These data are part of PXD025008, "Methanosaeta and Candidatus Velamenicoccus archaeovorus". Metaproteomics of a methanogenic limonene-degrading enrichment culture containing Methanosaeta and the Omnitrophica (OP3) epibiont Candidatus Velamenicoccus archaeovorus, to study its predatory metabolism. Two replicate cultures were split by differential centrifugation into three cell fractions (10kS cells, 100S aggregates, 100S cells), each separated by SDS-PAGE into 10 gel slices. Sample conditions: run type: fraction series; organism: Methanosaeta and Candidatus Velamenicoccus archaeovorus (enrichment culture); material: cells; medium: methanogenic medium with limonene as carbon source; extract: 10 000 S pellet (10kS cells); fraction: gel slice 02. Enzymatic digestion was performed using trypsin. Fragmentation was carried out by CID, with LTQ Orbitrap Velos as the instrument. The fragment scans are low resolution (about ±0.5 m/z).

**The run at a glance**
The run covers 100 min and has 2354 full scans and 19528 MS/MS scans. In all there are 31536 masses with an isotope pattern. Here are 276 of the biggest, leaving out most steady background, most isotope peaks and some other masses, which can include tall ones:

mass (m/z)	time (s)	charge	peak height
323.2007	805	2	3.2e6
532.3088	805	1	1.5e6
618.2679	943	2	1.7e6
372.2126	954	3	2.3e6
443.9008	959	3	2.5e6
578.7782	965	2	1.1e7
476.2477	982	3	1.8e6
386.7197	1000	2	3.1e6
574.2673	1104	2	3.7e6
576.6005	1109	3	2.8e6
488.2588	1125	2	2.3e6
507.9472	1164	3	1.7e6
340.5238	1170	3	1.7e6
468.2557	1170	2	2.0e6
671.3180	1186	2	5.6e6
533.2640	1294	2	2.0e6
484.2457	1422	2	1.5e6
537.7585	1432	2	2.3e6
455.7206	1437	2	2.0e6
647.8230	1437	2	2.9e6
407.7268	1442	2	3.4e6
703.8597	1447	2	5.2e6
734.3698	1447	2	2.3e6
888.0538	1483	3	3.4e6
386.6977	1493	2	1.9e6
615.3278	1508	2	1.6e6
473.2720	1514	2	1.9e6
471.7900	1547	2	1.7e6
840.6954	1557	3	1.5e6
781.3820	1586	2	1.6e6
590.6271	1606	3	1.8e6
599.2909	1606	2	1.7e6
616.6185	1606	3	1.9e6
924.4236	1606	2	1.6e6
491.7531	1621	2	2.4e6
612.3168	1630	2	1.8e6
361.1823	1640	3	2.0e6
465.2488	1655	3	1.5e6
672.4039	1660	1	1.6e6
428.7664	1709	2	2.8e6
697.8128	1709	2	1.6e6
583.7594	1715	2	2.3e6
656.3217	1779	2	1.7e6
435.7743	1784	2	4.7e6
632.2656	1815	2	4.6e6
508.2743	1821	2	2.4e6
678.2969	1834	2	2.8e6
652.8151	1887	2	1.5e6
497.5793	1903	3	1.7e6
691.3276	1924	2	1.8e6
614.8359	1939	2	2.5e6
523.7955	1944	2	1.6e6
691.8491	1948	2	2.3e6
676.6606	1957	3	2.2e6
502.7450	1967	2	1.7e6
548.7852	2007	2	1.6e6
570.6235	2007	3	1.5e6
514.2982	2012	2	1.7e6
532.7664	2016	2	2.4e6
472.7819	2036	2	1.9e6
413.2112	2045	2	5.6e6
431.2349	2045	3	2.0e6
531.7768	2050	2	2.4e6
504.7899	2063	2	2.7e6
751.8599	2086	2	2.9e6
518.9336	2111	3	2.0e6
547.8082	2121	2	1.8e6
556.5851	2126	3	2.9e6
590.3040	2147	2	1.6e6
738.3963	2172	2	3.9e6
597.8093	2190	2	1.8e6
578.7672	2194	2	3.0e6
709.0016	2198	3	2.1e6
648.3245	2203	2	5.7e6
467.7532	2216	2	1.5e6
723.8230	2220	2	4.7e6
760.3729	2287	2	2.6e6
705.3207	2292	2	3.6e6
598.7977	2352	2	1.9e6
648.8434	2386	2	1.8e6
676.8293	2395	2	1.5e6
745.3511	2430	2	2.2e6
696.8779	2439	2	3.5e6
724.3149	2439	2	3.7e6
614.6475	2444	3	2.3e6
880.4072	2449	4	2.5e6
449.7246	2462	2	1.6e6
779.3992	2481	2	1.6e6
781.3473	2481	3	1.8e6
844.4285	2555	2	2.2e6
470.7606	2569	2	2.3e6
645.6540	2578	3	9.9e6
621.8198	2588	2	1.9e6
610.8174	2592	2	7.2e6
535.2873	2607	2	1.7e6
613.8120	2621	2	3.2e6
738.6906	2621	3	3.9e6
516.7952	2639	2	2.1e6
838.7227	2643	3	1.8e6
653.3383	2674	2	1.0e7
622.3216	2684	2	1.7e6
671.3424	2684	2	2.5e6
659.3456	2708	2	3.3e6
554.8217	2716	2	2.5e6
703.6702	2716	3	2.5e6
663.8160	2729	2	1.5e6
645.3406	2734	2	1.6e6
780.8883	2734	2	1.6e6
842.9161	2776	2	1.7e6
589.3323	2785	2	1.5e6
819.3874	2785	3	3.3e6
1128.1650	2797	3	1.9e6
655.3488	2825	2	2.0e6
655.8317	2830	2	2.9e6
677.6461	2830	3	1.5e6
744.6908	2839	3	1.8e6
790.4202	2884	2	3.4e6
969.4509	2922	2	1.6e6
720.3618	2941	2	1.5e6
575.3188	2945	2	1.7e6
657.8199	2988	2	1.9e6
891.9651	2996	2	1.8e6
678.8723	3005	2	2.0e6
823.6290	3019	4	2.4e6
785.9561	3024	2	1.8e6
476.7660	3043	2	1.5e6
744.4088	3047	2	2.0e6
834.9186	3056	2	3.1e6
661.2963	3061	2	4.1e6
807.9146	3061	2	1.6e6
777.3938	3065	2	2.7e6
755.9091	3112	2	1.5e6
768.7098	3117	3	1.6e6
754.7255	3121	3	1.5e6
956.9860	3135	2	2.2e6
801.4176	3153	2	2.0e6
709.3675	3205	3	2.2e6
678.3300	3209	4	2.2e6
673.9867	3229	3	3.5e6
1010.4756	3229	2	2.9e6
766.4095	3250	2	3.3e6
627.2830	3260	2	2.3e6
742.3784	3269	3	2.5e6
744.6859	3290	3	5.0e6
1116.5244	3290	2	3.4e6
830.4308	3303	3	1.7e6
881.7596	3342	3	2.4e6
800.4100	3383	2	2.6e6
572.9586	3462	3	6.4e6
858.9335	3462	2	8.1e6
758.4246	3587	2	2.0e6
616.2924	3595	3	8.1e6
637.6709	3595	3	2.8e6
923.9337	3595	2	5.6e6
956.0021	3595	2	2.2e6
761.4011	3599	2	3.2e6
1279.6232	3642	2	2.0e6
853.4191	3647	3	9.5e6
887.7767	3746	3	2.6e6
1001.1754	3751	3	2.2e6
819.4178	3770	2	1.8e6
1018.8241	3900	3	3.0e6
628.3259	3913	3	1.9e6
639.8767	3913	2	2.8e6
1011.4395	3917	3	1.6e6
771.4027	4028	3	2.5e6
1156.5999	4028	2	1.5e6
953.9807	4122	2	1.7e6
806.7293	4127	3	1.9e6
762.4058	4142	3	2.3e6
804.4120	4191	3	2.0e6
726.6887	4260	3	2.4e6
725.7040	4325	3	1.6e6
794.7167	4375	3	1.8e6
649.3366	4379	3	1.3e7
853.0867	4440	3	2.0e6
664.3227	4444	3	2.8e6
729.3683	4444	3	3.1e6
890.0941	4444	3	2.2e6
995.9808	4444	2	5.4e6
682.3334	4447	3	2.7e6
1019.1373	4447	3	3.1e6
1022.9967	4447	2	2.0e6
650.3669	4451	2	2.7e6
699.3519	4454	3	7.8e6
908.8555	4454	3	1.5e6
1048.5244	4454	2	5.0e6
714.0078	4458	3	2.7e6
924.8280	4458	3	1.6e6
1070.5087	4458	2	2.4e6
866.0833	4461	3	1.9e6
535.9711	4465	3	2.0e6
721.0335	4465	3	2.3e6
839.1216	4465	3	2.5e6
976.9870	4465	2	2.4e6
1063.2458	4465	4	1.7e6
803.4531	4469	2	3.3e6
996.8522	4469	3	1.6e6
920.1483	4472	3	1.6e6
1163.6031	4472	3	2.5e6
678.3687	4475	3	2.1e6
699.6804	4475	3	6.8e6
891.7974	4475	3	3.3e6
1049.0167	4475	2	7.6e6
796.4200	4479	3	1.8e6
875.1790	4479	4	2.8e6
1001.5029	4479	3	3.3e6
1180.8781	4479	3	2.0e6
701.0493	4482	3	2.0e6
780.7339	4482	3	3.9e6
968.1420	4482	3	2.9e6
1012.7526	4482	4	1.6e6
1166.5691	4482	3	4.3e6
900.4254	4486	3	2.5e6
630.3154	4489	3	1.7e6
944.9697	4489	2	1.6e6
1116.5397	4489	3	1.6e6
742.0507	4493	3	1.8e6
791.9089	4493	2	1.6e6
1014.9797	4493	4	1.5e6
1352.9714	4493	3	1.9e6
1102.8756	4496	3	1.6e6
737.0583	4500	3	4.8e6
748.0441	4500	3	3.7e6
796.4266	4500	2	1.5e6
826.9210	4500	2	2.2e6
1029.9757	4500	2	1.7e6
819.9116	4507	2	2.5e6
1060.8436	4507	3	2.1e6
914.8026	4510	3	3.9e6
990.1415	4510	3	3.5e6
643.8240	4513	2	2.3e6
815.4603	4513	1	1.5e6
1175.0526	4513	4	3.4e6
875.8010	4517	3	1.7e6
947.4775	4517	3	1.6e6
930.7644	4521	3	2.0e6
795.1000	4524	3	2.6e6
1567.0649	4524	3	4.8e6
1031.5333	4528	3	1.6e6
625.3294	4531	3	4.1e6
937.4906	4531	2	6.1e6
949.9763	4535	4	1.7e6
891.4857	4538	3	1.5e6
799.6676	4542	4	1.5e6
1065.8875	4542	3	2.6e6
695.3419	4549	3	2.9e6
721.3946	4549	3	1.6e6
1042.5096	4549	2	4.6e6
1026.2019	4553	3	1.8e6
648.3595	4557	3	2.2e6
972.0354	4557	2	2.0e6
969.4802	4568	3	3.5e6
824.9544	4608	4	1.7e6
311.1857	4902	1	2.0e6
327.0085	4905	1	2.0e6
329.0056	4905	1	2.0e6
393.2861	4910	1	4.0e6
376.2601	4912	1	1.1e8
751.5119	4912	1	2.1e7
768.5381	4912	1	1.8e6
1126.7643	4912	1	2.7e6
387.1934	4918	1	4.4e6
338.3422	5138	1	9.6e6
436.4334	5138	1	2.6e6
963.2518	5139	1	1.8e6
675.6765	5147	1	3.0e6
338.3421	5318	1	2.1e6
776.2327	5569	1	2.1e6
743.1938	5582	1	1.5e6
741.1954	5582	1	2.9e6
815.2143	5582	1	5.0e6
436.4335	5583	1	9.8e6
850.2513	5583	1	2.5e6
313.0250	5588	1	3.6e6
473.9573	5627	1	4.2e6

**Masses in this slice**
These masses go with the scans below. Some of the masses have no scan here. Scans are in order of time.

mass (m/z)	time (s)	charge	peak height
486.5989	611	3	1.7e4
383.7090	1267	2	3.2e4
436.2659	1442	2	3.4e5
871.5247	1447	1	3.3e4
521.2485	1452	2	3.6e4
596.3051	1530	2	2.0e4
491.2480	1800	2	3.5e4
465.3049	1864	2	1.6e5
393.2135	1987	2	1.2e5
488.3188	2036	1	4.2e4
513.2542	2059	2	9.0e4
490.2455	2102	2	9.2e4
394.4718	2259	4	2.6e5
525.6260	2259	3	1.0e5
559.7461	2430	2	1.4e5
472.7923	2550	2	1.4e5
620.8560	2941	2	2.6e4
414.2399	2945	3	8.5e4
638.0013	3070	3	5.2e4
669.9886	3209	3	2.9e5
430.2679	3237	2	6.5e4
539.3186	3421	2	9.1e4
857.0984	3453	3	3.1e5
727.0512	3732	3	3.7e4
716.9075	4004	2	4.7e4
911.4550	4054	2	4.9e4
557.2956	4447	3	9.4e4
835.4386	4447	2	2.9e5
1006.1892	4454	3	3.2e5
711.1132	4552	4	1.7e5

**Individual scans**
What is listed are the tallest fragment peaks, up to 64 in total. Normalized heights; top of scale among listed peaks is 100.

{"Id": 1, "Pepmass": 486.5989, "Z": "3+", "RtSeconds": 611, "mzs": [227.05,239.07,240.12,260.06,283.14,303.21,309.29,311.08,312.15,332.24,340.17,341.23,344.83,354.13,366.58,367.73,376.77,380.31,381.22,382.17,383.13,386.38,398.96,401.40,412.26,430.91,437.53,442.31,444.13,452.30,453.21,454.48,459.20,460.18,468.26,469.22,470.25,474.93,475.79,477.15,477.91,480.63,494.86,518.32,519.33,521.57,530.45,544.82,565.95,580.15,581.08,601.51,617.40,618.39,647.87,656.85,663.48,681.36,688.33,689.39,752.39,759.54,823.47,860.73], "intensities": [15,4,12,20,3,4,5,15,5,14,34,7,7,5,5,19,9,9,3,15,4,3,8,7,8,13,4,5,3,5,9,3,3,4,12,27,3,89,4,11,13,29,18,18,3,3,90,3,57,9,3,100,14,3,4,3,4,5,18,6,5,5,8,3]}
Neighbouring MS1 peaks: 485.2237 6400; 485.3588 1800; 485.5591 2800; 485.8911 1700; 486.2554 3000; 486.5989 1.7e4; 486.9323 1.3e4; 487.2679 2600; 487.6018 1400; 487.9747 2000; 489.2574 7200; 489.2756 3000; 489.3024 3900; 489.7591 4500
Annotation: y2 +KR 303.21, y4 +SQ 518.32, y5 +V 617.40, y6 +A 688.33, y7 +A 759.54, y7++ 380.31, y8++ +T 430.91, y9++ +Q 494.86, y10++ +A 530.45, y11++ +A 565.95, y12++ +A 601.51, b2-H2O 239.07, b2-NH3 240.12, b3-NH3 311.08, b4-NH3 382.17, b5-NH3 453.21, b8-H2O++ 376.77, b9-H2O 823.47, b9-H2O++ 412.26, p-H2O+++ 480.63, b4-NH3 isotope 383.13, y4 isotope 519.33, y5 isotope 618.39, y6 isotope 689.39
Assignment: QQAAAQTAAVSQKR
Estimated confidence: high
Could also be: none in contention

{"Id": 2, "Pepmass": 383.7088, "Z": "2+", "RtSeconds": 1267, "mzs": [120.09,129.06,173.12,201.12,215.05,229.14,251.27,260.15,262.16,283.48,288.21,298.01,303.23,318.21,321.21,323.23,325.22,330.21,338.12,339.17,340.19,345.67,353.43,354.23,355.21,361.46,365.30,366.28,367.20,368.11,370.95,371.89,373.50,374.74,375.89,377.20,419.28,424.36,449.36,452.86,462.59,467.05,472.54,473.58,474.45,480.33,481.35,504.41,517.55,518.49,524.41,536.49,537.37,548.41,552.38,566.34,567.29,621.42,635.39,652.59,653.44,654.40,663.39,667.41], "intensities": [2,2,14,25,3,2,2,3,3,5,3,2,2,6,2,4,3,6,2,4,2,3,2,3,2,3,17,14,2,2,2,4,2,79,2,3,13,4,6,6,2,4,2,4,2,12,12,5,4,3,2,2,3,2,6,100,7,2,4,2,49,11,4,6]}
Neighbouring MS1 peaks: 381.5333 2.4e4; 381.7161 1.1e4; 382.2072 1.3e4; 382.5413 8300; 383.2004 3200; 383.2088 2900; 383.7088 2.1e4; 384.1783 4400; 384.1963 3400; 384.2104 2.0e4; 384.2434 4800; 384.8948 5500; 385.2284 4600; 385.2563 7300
Annotation: y3 +GNK 318.21, y4 +T 419.28, y5 +F 566.34, y6 +S 653.44, b2 +IS 201.12, b4 +FT 449.36, y5-H2O 548.41, y6-H2O 635.39, b3-H2O 330.21, a2 173.12, p-H2O++ 374.74, imm(F) 120.09, y5 isotope 567.29, y6 isotope 654.40
Assignment: ISFTGNK
Estimated confidence: medium
Could also be: none in contention

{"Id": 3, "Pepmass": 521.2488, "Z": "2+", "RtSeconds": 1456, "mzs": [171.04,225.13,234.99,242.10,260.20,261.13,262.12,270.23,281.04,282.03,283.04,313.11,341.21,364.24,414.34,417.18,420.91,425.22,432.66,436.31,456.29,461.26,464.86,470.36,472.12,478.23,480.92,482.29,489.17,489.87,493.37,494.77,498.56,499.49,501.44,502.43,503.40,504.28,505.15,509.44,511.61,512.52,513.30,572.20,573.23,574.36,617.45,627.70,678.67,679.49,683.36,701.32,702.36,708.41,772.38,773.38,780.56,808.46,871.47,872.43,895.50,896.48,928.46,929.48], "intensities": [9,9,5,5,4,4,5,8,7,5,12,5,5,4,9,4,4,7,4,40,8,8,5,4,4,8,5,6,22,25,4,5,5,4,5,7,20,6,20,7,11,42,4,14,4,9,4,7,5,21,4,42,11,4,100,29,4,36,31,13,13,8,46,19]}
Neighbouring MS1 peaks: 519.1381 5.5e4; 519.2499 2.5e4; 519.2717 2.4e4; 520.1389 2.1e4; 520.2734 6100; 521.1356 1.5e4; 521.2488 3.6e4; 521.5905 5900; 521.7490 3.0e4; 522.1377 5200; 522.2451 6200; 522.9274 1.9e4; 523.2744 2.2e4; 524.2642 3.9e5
Annotation: y2 +DK 262.12, y3 +Y 425.22, y4 +M[Oxidation] 572.20, y5 +E 701.32, y6 +A 772.38, y7 +V 871.47, y7++ 436.31, y8 +G 928.46, y8++ 464.86, b2 +IG 171.04, b3 +V 270.23, b4 +A 341.21, b5 +E 470.36, b6 +M[Oxidation] 617.45, b8 +YD 895.50, y5-H2O 683.36, p-H2O++ 512.52, y4 isotope 573.23, y5 isotope 702.36, y6 isotope 773.38, y7 isotope 872.43, b8 isotope 896.48, y8 isotope 929.48
Assignment: IGVAEM[Oxidation]YDK
Estimated confidence: high
Could also be: none in contention

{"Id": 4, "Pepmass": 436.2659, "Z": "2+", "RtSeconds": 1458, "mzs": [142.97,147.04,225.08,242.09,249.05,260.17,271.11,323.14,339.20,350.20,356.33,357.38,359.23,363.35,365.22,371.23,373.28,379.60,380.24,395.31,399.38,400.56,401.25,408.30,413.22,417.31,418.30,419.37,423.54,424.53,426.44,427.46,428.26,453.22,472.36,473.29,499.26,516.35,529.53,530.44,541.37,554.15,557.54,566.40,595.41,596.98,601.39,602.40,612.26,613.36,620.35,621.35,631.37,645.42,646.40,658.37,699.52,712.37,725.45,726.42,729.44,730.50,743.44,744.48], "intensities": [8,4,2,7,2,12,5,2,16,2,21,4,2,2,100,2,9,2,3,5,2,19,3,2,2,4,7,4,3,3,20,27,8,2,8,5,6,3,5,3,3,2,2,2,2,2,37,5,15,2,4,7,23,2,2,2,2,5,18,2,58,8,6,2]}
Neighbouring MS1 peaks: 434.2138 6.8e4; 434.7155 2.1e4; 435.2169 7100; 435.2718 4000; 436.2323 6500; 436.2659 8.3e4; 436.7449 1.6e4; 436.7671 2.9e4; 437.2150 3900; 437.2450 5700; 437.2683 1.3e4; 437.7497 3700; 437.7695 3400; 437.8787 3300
Annotation: y1 +K 147.04, y2 +L 260.17, y3 +L 373.28, y4 +V 472.36, y5 +E 601.39, y6 +Q 729.44, y6++ 365.22, b2 +AA 142.97, b3 +Q 271.11, b5 +EV 499.26, b6 +L 612.26, b7 +L 725.45, y3-NH3 or y6-H2O++ 356.33, p-H2O++ 427.46, y5 isotope 602.40, b6 isotope 613.36, b7 isotope 726.42, y6 isotope 730.50
Assignment: AAQEVLLK
Estimated confidence: high
Could also be: none in contention

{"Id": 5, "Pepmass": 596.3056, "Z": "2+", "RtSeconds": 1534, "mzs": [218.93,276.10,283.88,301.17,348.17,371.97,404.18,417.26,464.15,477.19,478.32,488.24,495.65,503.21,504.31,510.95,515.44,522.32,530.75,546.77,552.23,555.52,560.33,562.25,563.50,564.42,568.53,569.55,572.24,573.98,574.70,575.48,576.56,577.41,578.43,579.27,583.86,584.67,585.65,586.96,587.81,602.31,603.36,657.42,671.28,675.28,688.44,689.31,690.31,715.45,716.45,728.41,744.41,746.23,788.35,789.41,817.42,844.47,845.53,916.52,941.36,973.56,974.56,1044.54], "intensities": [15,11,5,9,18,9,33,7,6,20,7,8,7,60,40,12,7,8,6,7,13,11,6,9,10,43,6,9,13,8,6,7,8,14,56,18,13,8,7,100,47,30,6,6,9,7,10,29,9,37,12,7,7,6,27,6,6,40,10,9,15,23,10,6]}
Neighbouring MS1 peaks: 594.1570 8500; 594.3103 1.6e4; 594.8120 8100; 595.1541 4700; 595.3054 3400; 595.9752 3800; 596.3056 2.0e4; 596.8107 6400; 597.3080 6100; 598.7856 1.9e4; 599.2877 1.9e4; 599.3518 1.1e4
Annotation: y2 +TR 276.10, y3 +Q 404.18, y4 +V 503.21, y5 +V 602.31, y6 +I 715.45, y7 +E 844.47, y8 +E 973.56, y9 +A 1044.54, b2 +M[Oxidation]A 218.93, b3 +E 348.17, b4 +E 477.19, b6 +IV 689.31, b7 +V 788.35, b8 +Q 916.52, b5-H2O 572.24, b6-H2O 671.28, a5 562.25, p-H2O++ 586.96, b4 isotope 478.32, y5 isotope 603.36, b6 isotope 690.31, y6 isotope 716.45, b7 isotope 789.41, y7 isotope 845.53, y8 isotope 974.56
Assignment: M[Oxidation]AEEIVVQTR
Estimated confidence: high
Could also be: none in contention

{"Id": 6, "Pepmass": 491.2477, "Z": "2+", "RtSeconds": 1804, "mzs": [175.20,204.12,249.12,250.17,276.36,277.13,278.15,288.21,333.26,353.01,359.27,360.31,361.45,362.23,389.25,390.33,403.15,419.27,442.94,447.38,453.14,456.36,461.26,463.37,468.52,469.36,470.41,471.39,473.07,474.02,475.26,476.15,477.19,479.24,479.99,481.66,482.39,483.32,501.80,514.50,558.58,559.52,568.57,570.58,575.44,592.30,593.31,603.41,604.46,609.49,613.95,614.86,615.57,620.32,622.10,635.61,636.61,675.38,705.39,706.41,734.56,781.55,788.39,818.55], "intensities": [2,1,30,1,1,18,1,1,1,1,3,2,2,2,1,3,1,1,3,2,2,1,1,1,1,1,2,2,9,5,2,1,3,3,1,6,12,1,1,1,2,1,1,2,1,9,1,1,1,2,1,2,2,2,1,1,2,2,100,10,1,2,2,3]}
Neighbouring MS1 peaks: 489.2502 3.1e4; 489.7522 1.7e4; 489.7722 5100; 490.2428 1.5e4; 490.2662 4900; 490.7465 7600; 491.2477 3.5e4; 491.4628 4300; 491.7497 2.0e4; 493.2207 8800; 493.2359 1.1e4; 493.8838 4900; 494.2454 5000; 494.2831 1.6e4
Annotation: y5 477.19, y6 +D 592.30, y7 +L 705.39, y8 +I 818.55, b2 +YI 277.13, b3 +L 390.33, a2 249.12, p-H2O++ 482.39, y6 isotope 593.31, y7 isotope 706.41
Assignment: YILDDSGAK
Estimated confidence: high
Could also be: none in contention

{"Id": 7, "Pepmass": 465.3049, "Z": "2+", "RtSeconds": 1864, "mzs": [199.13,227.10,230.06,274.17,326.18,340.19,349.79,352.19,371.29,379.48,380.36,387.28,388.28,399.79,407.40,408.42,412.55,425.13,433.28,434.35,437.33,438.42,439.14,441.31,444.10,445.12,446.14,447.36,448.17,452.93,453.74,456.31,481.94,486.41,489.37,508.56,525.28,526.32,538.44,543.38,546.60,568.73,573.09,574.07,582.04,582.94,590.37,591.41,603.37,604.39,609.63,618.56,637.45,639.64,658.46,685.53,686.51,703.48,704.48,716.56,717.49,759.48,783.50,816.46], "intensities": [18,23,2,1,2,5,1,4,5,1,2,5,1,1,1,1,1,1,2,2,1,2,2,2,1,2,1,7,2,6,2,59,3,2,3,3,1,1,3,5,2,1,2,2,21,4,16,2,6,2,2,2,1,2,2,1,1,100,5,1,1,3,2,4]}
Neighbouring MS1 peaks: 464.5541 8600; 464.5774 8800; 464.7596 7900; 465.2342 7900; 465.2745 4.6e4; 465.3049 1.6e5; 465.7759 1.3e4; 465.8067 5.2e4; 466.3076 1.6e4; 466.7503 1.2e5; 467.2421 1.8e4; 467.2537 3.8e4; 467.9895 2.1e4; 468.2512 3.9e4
Annotation: y4 489.37, y5 +T 590.37, y6 +I 703.48, y6++ 352.19, y7 +I 816.46, b2 +II 227.10, b3 +I 340.19, y3-NH3 371.29, a2 199.13, p-H2O++ 456.31, y5 isotope 591.41, y6 isotope 704.48
Assignment: IIITTIQK
Estimated confidence: high
Could also be: none in contention

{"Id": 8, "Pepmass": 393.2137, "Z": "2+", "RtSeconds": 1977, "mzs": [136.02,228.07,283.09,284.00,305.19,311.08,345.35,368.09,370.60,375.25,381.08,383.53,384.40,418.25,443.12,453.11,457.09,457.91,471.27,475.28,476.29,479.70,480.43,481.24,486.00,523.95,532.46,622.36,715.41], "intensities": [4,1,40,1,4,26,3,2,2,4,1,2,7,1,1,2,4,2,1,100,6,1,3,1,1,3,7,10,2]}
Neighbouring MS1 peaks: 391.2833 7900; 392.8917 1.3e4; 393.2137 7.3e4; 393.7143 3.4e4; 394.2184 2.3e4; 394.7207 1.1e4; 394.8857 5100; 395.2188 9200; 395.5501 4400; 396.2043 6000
Annotation: y3 +ASK 305.19, y5 +GI 475.28, y6 +F 622.36, b2 +YF 311.08, a2 283.09, p-H2O++ 384.40, y5 isotope 476.29
Assignment: YFGIASK
Estimated confidence: high
Could also be: none in contention

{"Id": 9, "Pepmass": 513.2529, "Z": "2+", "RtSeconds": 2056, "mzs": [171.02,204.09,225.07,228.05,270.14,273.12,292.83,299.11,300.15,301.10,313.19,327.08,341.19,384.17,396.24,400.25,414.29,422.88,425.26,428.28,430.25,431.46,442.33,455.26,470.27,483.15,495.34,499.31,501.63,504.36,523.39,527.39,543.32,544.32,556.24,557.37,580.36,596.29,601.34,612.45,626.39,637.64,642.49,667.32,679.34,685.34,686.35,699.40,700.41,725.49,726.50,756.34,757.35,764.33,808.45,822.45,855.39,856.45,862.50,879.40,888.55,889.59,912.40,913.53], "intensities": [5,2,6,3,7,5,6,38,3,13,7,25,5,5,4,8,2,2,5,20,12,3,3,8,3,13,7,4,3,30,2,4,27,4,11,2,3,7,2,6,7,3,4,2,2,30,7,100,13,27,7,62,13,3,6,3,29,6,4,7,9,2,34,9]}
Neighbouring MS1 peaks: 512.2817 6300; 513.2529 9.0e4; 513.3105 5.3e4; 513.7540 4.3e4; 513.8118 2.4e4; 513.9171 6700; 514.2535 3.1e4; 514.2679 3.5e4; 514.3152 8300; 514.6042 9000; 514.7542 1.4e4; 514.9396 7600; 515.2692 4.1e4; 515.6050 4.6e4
Against scan 3, this peptide measures about 15.99 Da lighter. The peaks in common include that scan's b2, b3, b4, b5 and y3. Shifted by that mass: scan 3's b6 to 601.34, b8 to 879.40, y4 to 556.24, y5 to 685.34, y6 to 756.34.
Annotation: y3 +YDK 425.26, y4 +M 556.24, y5 +E 685.34, y6 +A 756.34, y7 +V 855.39, y7++ 428.28, y8 +G 912.40, b2 +IG 171.02, b3 +V 270.14, b4 +A 341.19, b5 +E 470.27, b6 +M 601.34, b7 +Y 764.33, b8 +D 879.40, y5-H2O 667.32, a4 313.19, p-H2O++ 504.36, y4 isotope 557.37, y5 isotope 686.35, y6 isotope 757.35, y7 isotope 856.45, y8 isotope 913.53
Assignment: IGVAEMYDK
Estimated confidence: high
Could also be: none in contention

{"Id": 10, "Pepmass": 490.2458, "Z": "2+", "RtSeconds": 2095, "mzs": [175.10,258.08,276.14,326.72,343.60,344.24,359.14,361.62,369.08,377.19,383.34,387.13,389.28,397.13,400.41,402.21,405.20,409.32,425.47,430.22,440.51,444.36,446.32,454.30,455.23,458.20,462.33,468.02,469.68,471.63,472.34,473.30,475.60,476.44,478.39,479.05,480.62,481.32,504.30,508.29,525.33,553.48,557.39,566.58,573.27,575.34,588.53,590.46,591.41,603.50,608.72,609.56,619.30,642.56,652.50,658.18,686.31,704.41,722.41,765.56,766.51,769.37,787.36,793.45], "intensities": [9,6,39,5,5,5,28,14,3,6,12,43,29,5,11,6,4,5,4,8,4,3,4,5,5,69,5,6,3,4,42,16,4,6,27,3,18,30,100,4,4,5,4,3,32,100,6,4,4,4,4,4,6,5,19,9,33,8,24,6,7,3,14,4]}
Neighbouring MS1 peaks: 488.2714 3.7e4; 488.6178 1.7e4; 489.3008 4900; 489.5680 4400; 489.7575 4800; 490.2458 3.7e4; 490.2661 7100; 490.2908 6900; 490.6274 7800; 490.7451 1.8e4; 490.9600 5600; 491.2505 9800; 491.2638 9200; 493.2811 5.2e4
Annotation: y1 +R 175.10, y2 +T 276.14, y3 +I 389.28, y4 +D 504.30, y5 +A 575.34, y6 +F 722.41, y6++ 361.62, y7 +A 793.45, b3 +EGA 258.08, b4 +F 405.20, y5-H2O 557.39, b4-H2O 387.13, b5-H2O 458.20, b6-H2O 573.27, b7-H2O 686.31, b8-H2O 787.36, a4 377.19, b7 or y6-H2O 704.41, p-H2O++ 481.32
Assignment: EGAFADITR
Estimated confidence: high
Could also be: none in contention

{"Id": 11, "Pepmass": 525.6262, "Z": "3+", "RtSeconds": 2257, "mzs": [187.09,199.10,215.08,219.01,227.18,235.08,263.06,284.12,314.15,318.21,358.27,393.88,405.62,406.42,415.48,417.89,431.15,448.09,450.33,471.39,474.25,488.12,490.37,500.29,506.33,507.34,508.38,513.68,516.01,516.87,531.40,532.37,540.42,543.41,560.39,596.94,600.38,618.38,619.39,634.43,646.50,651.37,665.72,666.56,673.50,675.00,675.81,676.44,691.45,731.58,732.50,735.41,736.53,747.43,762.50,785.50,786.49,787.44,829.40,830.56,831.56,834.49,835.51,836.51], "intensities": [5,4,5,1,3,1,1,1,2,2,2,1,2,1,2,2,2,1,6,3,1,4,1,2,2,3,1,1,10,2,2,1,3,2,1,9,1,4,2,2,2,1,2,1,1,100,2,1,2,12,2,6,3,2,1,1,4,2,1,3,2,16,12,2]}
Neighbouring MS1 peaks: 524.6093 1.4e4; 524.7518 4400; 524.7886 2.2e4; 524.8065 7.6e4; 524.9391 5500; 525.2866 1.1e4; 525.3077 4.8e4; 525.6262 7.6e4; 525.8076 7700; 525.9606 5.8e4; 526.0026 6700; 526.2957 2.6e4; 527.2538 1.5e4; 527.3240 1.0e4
Annotation: y7++ 415.48, y9++ +HI 540.42, y10++ +I 596.94, y11++ +V 646.50, y12++ +G 675.00, y13++ +I 731.58, b2 +II 227.18, a2 199.10
Assignment: IIGVIHISHDVTDR
Estimated confidence: fairly high
Could also be: none in contention

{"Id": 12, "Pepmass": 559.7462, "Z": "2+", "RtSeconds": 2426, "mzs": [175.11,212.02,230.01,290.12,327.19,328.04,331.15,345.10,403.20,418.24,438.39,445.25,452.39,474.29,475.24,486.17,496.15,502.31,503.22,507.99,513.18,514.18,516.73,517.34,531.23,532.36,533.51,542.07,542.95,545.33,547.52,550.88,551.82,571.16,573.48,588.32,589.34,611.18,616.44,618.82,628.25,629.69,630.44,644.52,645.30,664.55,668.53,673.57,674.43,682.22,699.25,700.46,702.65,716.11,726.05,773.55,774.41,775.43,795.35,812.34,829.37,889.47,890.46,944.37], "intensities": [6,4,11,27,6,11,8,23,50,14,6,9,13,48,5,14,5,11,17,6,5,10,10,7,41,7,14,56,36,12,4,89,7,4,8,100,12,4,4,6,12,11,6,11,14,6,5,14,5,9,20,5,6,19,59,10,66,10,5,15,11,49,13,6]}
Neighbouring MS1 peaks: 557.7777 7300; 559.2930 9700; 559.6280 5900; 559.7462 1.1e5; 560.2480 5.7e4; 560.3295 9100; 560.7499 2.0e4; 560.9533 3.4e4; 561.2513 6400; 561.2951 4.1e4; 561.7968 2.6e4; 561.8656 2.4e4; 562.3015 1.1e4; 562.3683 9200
Annotation: y1 +R 175.11, y2 +D 290.12, y3 +L 403.20, y4 +A 474.29, y5 +N 588.32, y6 +W 774.41, y7 +D 889.47, y7++ 445.25, y8++ +N 502.31, b2 +DN 230.01, b3 +D 345.10, b4 +W 531.23, b5 +N 645.30, b7 +AL 829.37, b8 +D 944.37, b2-H2O 212.02, b3-H2O 327.19, b3-NH3 328.04, b4-H2O 513.18, b4-NH3 514.18, b5-NH3 628.25, b6-NH3 699.25, b7-NH3 812.34, a4 503.22, p-H2O++ 550.88, y4 isotope 475.24, b4 isotope 532.36, y5 isotope 589.34, y6 isotope 775.43, y7 isotope 890.46
Assignment: DNDWNALDR
Estimated confidence: high
Could also be: none in contention

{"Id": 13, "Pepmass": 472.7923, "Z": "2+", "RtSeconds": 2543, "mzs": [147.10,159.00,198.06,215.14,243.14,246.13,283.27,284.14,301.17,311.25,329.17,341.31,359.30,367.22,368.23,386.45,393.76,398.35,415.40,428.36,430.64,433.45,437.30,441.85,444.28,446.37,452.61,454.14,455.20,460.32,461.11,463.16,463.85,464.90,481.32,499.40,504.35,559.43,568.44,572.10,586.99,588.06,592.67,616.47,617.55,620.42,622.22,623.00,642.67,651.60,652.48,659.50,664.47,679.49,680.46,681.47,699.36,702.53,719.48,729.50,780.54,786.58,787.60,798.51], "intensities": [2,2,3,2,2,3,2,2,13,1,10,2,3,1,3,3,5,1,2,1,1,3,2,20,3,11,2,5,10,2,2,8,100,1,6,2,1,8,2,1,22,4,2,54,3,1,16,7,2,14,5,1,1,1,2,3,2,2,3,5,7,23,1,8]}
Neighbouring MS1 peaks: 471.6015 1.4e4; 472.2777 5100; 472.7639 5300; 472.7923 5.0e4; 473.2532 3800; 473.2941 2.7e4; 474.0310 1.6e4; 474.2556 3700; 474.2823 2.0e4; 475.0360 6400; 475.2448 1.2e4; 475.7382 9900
Annotation: y2 +VK 246.13, y3 +L 359.30, y4 +S 446.37, y5 +L 559.43, y6 +G 616.47, y7 +L 729.50, y8 +G 786.58, y8++ 393.76, y9++ +T 444.28, b2 +GT 159.00, b4 +GL 329.17, b6 +GL 499.40, b9 +SLV 798.51, y3-H2O 341.31, b3-H2O 198.06, b5-H2O 368.23, b6-H2O 481.32, b8-H2O 681.47, b9-H2O 780.54, a4 301.17, p-H2O++ 463.85, y6 isotope 617.55, y8 isotope 787.60
Assignment: GTGLGLSLVK
Estimated confidence: medium
Could also be: GTGLGLSIVK - very low
The I/L forms fit the peaks equally well.

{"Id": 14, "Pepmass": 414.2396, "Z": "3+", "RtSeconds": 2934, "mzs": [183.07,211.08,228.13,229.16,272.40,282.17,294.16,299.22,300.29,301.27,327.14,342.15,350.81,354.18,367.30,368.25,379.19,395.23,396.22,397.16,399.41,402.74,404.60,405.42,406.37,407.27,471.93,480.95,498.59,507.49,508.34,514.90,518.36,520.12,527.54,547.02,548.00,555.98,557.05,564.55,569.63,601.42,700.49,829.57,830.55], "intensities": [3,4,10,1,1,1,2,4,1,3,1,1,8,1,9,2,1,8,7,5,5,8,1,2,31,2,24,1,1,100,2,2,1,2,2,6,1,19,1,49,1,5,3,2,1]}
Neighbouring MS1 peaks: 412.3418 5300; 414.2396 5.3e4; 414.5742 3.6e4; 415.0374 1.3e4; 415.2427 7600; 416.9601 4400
Annotation: y2 +FK 294.16, y5 +GHI 601.42, y5++ 301.27, y6 +V 700.49, y6++ 350.81, y7 +E 829.57, y8++ +L 471.93, y9++ +A 507.49, y10++ +N 564.55, b2 +LN 228.13, b3 +A 299.22, y7-H2O++ 406.37, b2-NH3 211.08, b4-NH3 395.23, y7 isotope 830.55
Assignment: LNALEVGHIFK
Estimated confidence: high
Could also be: none in contention

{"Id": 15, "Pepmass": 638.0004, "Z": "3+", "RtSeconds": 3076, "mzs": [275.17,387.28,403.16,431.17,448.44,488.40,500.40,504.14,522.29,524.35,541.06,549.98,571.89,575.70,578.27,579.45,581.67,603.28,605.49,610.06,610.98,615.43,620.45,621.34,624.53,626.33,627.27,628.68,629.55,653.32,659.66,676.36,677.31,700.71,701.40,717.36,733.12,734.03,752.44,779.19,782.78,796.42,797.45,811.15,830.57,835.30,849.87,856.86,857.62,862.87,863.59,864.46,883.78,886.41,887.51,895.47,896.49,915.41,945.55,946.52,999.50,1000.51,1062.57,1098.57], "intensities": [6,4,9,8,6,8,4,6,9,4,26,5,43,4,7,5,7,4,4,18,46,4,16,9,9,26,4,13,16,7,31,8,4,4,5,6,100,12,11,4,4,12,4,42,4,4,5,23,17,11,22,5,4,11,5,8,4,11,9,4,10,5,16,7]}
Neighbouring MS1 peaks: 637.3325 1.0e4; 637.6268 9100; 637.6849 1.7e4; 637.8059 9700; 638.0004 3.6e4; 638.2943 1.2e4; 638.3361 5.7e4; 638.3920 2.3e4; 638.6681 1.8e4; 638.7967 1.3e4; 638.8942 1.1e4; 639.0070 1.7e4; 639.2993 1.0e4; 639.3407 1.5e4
Annotation: y4 504.14, y6 +YE 796.42, y7 +V 895.47, y10++ +PLI 610.06, y11++ +V 659.66, y12++ +M[Oxidation] 733.12, y13+++ +V 522.29, y14++ +G 811.15, y14+++ 541.06, b4-NH3 431.17, b5-NH3 578.27, b6-H2O 676.36, b8-H2O 886.41, b9-H2O 999.50, b10-H2O 1098.57, y6 isotope 797.45, b8-H2O isotope 887.51, y7 isotope 896.49, b9-H2O isotope 1000.51
Assignment: QYGVM[Oxidation]VPLIVYENDKK
Estimated confidence: high
Could also be: none in contention

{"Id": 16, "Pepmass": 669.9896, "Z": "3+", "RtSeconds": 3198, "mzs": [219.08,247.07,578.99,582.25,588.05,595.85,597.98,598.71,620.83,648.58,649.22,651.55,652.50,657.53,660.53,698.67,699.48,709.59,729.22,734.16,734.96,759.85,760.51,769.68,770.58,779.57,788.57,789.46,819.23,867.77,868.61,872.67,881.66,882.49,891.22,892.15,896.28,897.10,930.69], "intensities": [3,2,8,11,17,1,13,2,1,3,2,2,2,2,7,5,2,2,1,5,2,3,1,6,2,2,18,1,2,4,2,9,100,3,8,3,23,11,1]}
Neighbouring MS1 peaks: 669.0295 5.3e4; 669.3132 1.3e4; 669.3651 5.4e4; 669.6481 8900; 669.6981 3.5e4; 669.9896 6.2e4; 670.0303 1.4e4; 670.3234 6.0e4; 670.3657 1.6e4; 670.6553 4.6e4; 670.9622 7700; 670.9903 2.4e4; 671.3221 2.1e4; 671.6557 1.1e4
Annotation: y11++ 652.50, y13++ +TN 759.85, y15++ +WG 881.66, y15+++ 588.05, b2 +FV 247.07, y15-H2O++ 872.67, a2 219.08, y14++ or y6 788.57
Assignment: FVWGTNLDEASNDIRDR
Estimated confidence: fairly high
Could also be: none in contention

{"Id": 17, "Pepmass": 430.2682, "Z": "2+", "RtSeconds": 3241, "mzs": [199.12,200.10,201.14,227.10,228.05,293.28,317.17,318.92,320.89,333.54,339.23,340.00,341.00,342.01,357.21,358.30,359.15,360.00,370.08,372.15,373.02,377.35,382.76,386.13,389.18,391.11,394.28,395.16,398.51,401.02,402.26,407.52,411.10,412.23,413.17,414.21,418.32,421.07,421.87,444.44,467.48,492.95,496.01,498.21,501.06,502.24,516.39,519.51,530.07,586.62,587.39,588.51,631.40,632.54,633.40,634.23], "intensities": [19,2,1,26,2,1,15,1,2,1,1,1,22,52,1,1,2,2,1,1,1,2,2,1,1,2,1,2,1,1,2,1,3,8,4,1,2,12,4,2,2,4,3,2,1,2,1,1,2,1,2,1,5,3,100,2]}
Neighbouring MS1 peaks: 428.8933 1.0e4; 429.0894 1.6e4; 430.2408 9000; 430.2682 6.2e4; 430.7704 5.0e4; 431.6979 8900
Annotation: no ion series assigned
Assignment: unassigned

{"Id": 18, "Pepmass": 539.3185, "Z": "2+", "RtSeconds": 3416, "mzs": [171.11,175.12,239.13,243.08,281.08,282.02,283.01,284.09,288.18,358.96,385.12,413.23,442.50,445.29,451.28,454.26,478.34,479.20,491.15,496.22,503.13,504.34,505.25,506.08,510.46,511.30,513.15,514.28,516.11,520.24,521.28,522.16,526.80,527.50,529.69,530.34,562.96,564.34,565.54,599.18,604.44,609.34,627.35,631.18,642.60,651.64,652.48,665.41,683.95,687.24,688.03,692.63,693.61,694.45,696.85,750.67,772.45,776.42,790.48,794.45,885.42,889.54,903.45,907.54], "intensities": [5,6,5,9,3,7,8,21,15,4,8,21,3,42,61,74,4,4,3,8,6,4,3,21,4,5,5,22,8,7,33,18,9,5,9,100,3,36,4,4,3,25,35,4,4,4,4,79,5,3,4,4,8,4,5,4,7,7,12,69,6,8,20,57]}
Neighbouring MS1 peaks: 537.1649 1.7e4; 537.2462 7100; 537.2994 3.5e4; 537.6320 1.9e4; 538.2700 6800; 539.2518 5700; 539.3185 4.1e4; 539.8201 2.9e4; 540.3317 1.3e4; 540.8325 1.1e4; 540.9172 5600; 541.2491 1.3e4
Annotation: y1 +R 175.12, y2 +I 288.18, y3 +Y 451.28, y4 +I 564.34, y4++ 283.01, y5 +T 665.41, y6 +E 794.45, y7 +L 907.54, y7++ 454.26, b2 +GI 171.11, b3 +L 284.09, b4 +E 413.23, b5 +T 514.28, b6 +I 627.35, b7 +Y 790.48, b8 +I 903.45, y6-H2O 776.42, y7-H2O 889.54, b5-H2O 496.22, b6-H2O 609.34, b7-H2O 772.45, b8-H2O 885.42, p-H2O++ 530.34
Assignment: GILETIYIR
Estimated confidence: high
Could also be: none in contention

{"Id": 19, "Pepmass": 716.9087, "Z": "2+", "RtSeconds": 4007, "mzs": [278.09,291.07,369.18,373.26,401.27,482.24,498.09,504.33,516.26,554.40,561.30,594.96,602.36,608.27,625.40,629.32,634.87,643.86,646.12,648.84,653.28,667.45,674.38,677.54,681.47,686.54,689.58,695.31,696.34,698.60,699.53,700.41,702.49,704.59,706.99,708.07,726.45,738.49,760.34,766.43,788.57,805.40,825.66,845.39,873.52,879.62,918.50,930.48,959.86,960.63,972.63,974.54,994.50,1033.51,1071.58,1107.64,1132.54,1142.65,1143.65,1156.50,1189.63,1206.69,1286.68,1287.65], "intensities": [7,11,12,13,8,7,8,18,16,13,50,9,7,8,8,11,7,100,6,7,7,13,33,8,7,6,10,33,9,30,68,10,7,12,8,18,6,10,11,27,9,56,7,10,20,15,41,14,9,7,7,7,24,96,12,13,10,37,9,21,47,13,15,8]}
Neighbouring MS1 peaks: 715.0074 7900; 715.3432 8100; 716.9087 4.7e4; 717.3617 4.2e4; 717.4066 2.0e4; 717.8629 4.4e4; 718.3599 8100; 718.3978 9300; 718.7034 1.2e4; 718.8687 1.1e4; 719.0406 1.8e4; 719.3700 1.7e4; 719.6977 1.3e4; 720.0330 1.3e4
Annotation: y3 +GSK 291.07, y6 +M[Oxidation]VA 608.27, y7 +S 695.31, y8 +A 766.43, y9 +I 879.62, y10 +D 994.50, y11 +L 1107.64, y12 +V 1206.69, b5 554.40, b6 +I 667.45, b7 +A 738.49, b8 +S 825.66, b9 +M[Oxidation] 972.63, b10 +V 1071.58, b11 +A 1142.65, b13 +GS 1286.68, y12-NH3 1189.63, y12-H2O++ 594.96, p-H2O++ 708.07, y7 isotope 696.34, b11 isotope 1143.65, b13 isotope 1287.65
Assignment: IIVLDIASM[Oxidation]VAGSK
Estimated confidence: high
Could also be: none in contention

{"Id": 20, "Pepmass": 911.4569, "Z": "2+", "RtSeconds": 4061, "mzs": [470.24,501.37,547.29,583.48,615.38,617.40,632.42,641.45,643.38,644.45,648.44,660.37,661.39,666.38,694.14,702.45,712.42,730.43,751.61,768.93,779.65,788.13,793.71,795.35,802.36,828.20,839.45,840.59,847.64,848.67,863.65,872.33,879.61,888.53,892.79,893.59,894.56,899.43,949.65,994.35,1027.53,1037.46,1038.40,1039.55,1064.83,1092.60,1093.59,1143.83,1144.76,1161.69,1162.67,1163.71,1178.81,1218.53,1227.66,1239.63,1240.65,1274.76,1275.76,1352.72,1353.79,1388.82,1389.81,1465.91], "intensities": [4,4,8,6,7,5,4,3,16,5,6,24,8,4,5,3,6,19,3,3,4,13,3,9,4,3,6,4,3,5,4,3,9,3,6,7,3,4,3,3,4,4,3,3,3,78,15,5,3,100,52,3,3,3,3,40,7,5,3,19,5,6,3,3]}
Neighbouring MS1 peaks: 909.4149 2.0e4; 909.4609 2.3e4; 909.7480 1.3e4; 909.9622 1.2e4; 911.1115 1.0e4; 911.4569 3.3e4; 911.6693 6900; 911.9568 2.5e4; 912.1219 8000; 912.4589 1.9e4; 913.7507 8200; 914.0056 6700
Annotation: y7 795.35, y10 +PSI 1092.60, y11 +M[Oxidation] 1239.63, y12 +I 1352.72, y13 +L 1465.91, y14++ +A 768.93, b5 470.24, b6 +I 583.48, b7 +M[Oxidation] 730.43, b10 +PSI 1027.53, b12 +AE 1227.66, b7-H2O 712.42, a7 702.45, y10 isotope 1093.59, y11 isotope 1240.65, y12 isotope 1353.79
Assignment: GLDALIM[Oxidation]PSIAEESFGR
Estimated confidence: fairly high
Could also be: none in contention

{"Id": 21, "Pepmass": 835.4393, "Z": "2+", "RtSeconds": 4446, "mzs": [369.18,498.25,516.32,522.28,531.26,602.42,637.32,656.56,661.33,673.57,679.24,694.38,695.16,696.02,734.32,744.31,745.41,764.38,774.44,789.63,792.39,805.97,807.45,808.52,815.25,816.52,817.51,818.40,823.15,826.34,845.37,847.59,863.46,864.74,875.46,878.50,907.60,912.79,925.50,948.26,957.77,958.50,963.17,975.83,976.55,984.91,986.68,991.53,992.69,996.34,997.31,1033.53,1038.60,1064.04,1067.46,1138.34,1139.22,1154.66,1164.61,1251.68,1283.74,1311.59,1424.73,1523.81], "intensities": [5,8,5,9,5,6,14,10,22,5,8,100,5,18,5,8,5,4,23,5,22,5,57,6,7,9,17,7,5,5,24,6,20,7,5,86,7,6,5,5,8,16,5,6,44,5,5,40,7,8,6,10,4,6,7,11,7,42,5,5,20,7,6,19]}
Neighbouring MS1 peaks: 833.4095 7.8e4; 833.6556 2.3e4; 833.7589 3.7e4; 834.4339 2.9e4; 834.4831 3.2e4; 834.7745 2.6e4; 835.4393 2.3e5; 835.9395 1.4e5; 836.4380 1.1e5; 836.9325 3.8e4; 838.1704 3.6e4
Annotation: y4 522.28, y5 +D 637.32, y6 +G 694.38, y7 +I 807.45, y8 +A 878.50, y9 +L 991.53, y10 +Y 1154.66, y11 +E 1283.74, b5 516.32, b6 +Y 679.24, b7 +L 792.39, b8 +A 863.46, b9 +I 976.55, b10 +G 1033.53, b12 +DY 1311.59, b13 +L 1424.73, b14 +V 1523.81, b4-H2O 369.18, b5-H2O 498.25, b6-H2O 661.33, b7-H2O 774.44, b8-H2O 845.37, b9-H2O 958.50, a7 764.38, y7 isotope 808.52, y9 isotope 992.69
Assignment: ESGLEYLAIGDYLVK
Estimated confidence: high
Could also be: none in contention

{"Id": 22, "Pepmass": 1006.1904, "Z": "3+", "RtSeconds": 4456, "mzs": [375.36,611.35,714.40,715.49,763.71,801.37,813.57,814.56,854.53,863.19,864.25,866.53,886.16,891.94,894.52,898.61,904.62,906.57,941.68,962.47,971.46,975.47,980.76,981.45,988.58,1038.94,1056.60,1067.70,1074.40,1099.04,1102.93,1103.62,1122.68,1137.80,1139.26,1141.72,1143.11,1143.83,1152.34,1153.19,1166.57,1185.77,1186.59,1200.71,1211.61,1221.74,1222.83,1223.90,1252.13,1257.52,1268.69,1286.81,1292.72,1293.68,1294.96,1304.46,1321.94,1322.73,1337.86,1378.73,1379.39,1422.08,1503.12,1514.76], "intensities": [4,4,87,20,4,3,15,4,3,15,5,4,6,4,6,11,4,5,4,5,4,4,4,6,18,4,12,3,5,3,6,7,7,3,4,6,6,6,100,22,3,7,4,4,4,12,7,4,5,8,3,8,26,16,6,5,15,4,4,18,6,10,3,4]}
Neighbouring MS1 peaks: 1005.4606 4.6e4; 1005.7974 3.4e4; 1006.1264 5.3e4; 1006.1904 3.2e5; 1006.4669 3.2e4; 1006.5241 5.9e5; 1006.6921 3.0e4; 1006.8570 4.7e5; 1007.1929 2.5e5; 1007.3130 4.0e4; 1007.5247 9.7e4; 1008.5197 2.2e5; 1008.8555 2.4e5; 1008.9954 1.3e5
Annotation: y3 +ISR 375.36, y6 +PLE 714.40, y7 +V 813.57, y8 +Q 941.68, y9 +D 1056.60, y10 +E 1185.77, y11 +T 1286.81, y13 +DI 1514.76, y15++ +PI 863.19, y16++ +A 898.61, b8 894.52, b10 +LD 1122.68, b11 +V 1221.74, b12 +A 1292.72, b20++ 1102.93, b21++ +V 1152.34, b22++ +P 1200.71, b23++ +L 1257.52, b24++ +E 1321.94, b26++ +IS 1422.08, y11-H2O 1268.69, y6 isotope 715.49, y10 isotope 1186.59, b11 isotope 1222.83, b12 isotope 1293.68
Assignment: AFVFGKEDLDVAPIDITEDQVPLEISR
Estimated confidence: high
Could also be: none in contention

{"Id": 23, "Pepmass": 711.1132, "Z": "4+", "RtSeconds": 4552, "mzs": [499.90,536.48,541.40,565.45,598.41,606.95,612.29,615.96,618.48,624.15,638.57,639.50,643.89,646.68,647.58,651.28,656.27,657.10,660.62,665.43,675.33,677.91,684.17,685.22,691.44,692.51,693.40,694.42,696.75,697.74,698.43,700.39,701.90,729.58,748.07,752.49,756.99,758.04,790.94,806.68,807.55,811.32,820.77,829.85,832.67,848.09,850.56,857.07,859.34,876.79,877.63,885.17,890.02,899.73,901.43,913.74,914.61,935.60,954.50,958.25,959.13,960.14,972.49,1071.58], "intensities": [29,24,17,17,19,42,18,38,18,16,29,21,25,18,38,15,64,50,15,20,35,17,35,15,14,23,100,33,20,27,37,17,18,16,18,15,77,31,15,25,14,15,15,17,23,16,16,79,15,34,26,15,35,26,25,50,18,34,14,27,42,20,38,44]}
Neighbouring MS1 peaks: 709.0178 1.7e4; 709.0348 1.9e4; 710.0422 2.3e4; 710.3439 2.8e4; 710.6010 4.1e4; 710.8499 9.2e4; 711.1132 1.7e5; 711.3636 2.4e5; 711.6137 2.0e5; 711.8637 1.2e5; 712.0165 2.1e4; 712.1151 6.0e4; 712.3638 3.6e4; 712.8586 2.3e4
Annotation: y7 901.43, y8 +A 972.49, y9 +V 1071.58, y13++ 756.99, y14++ +V 806.68, y15++ +T 857.07, y16++ +I 913.74, b13++ 615.96, b14++ +V 665.43, b17++ +INT 829.85, b19++ +IV 935.60, y8-H2O 954.50, b13-H2O++ 606.95
Assignment: AVGSSQNISTAITVINTIVADSM[Oxidation]DYVR
Estimated confidence: fairly high
Could also be: none in contention

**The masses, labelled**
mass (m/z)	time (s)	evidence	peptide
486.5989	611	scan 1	QQAAAQTAAVSQKR
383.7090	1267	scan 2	ISFTGNK (uncertain)
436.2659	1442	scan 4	AAQEVLLK
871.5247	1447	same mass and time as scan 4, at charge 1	AAQEVLLK
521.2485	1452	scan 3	IGVAEM[Oxidation]YDK
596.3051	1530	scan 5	M[Oxidation]AEEIVVQTR
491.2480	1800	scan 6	YILDDSGAK
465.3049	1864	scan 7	IIITTIQK
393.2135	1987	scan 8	YFGIASK
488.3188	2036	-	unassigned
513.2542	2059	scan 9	IGVAEMYDK
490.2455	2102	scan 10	EGAFADITR
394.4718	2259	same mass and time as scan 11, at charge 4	IIGVIHISHDVTDR
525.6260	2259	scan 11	IIGVIHISHDVTDR
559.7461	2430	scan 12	DNDWNALDR
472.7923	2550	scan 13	GTGLGLSLVK (I or L uncertain)
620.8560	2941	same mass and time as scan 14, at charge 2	LNALEVGHIFK
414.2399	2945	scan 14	LNALEVGHIFK
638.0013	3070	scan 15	QYGVM[Oxidation]VPLIVYENDKK
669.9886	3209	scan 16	FVWGTNLDEASNDIRDR
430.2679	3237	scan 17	unassigned
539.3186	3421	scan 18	GILETIYIR
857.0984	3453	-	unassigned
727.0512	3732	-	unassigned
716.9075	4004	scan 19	IIVLDIASM[Oxidation]VAGSK
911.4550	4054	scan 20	GLDALIM[Oxidation]PSIAEESFGR
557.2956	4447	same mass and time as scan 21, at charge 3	ESGLEYLAIGDYLVK
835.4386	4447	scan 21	ESGLEYLAIGDYLVK
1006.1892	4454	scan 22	AFVFGKEDLDVAPIDITEDQVPLEISR
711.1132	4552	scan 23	AVGSSQNISTAITVINTIVADSM[Oxidation]DYVR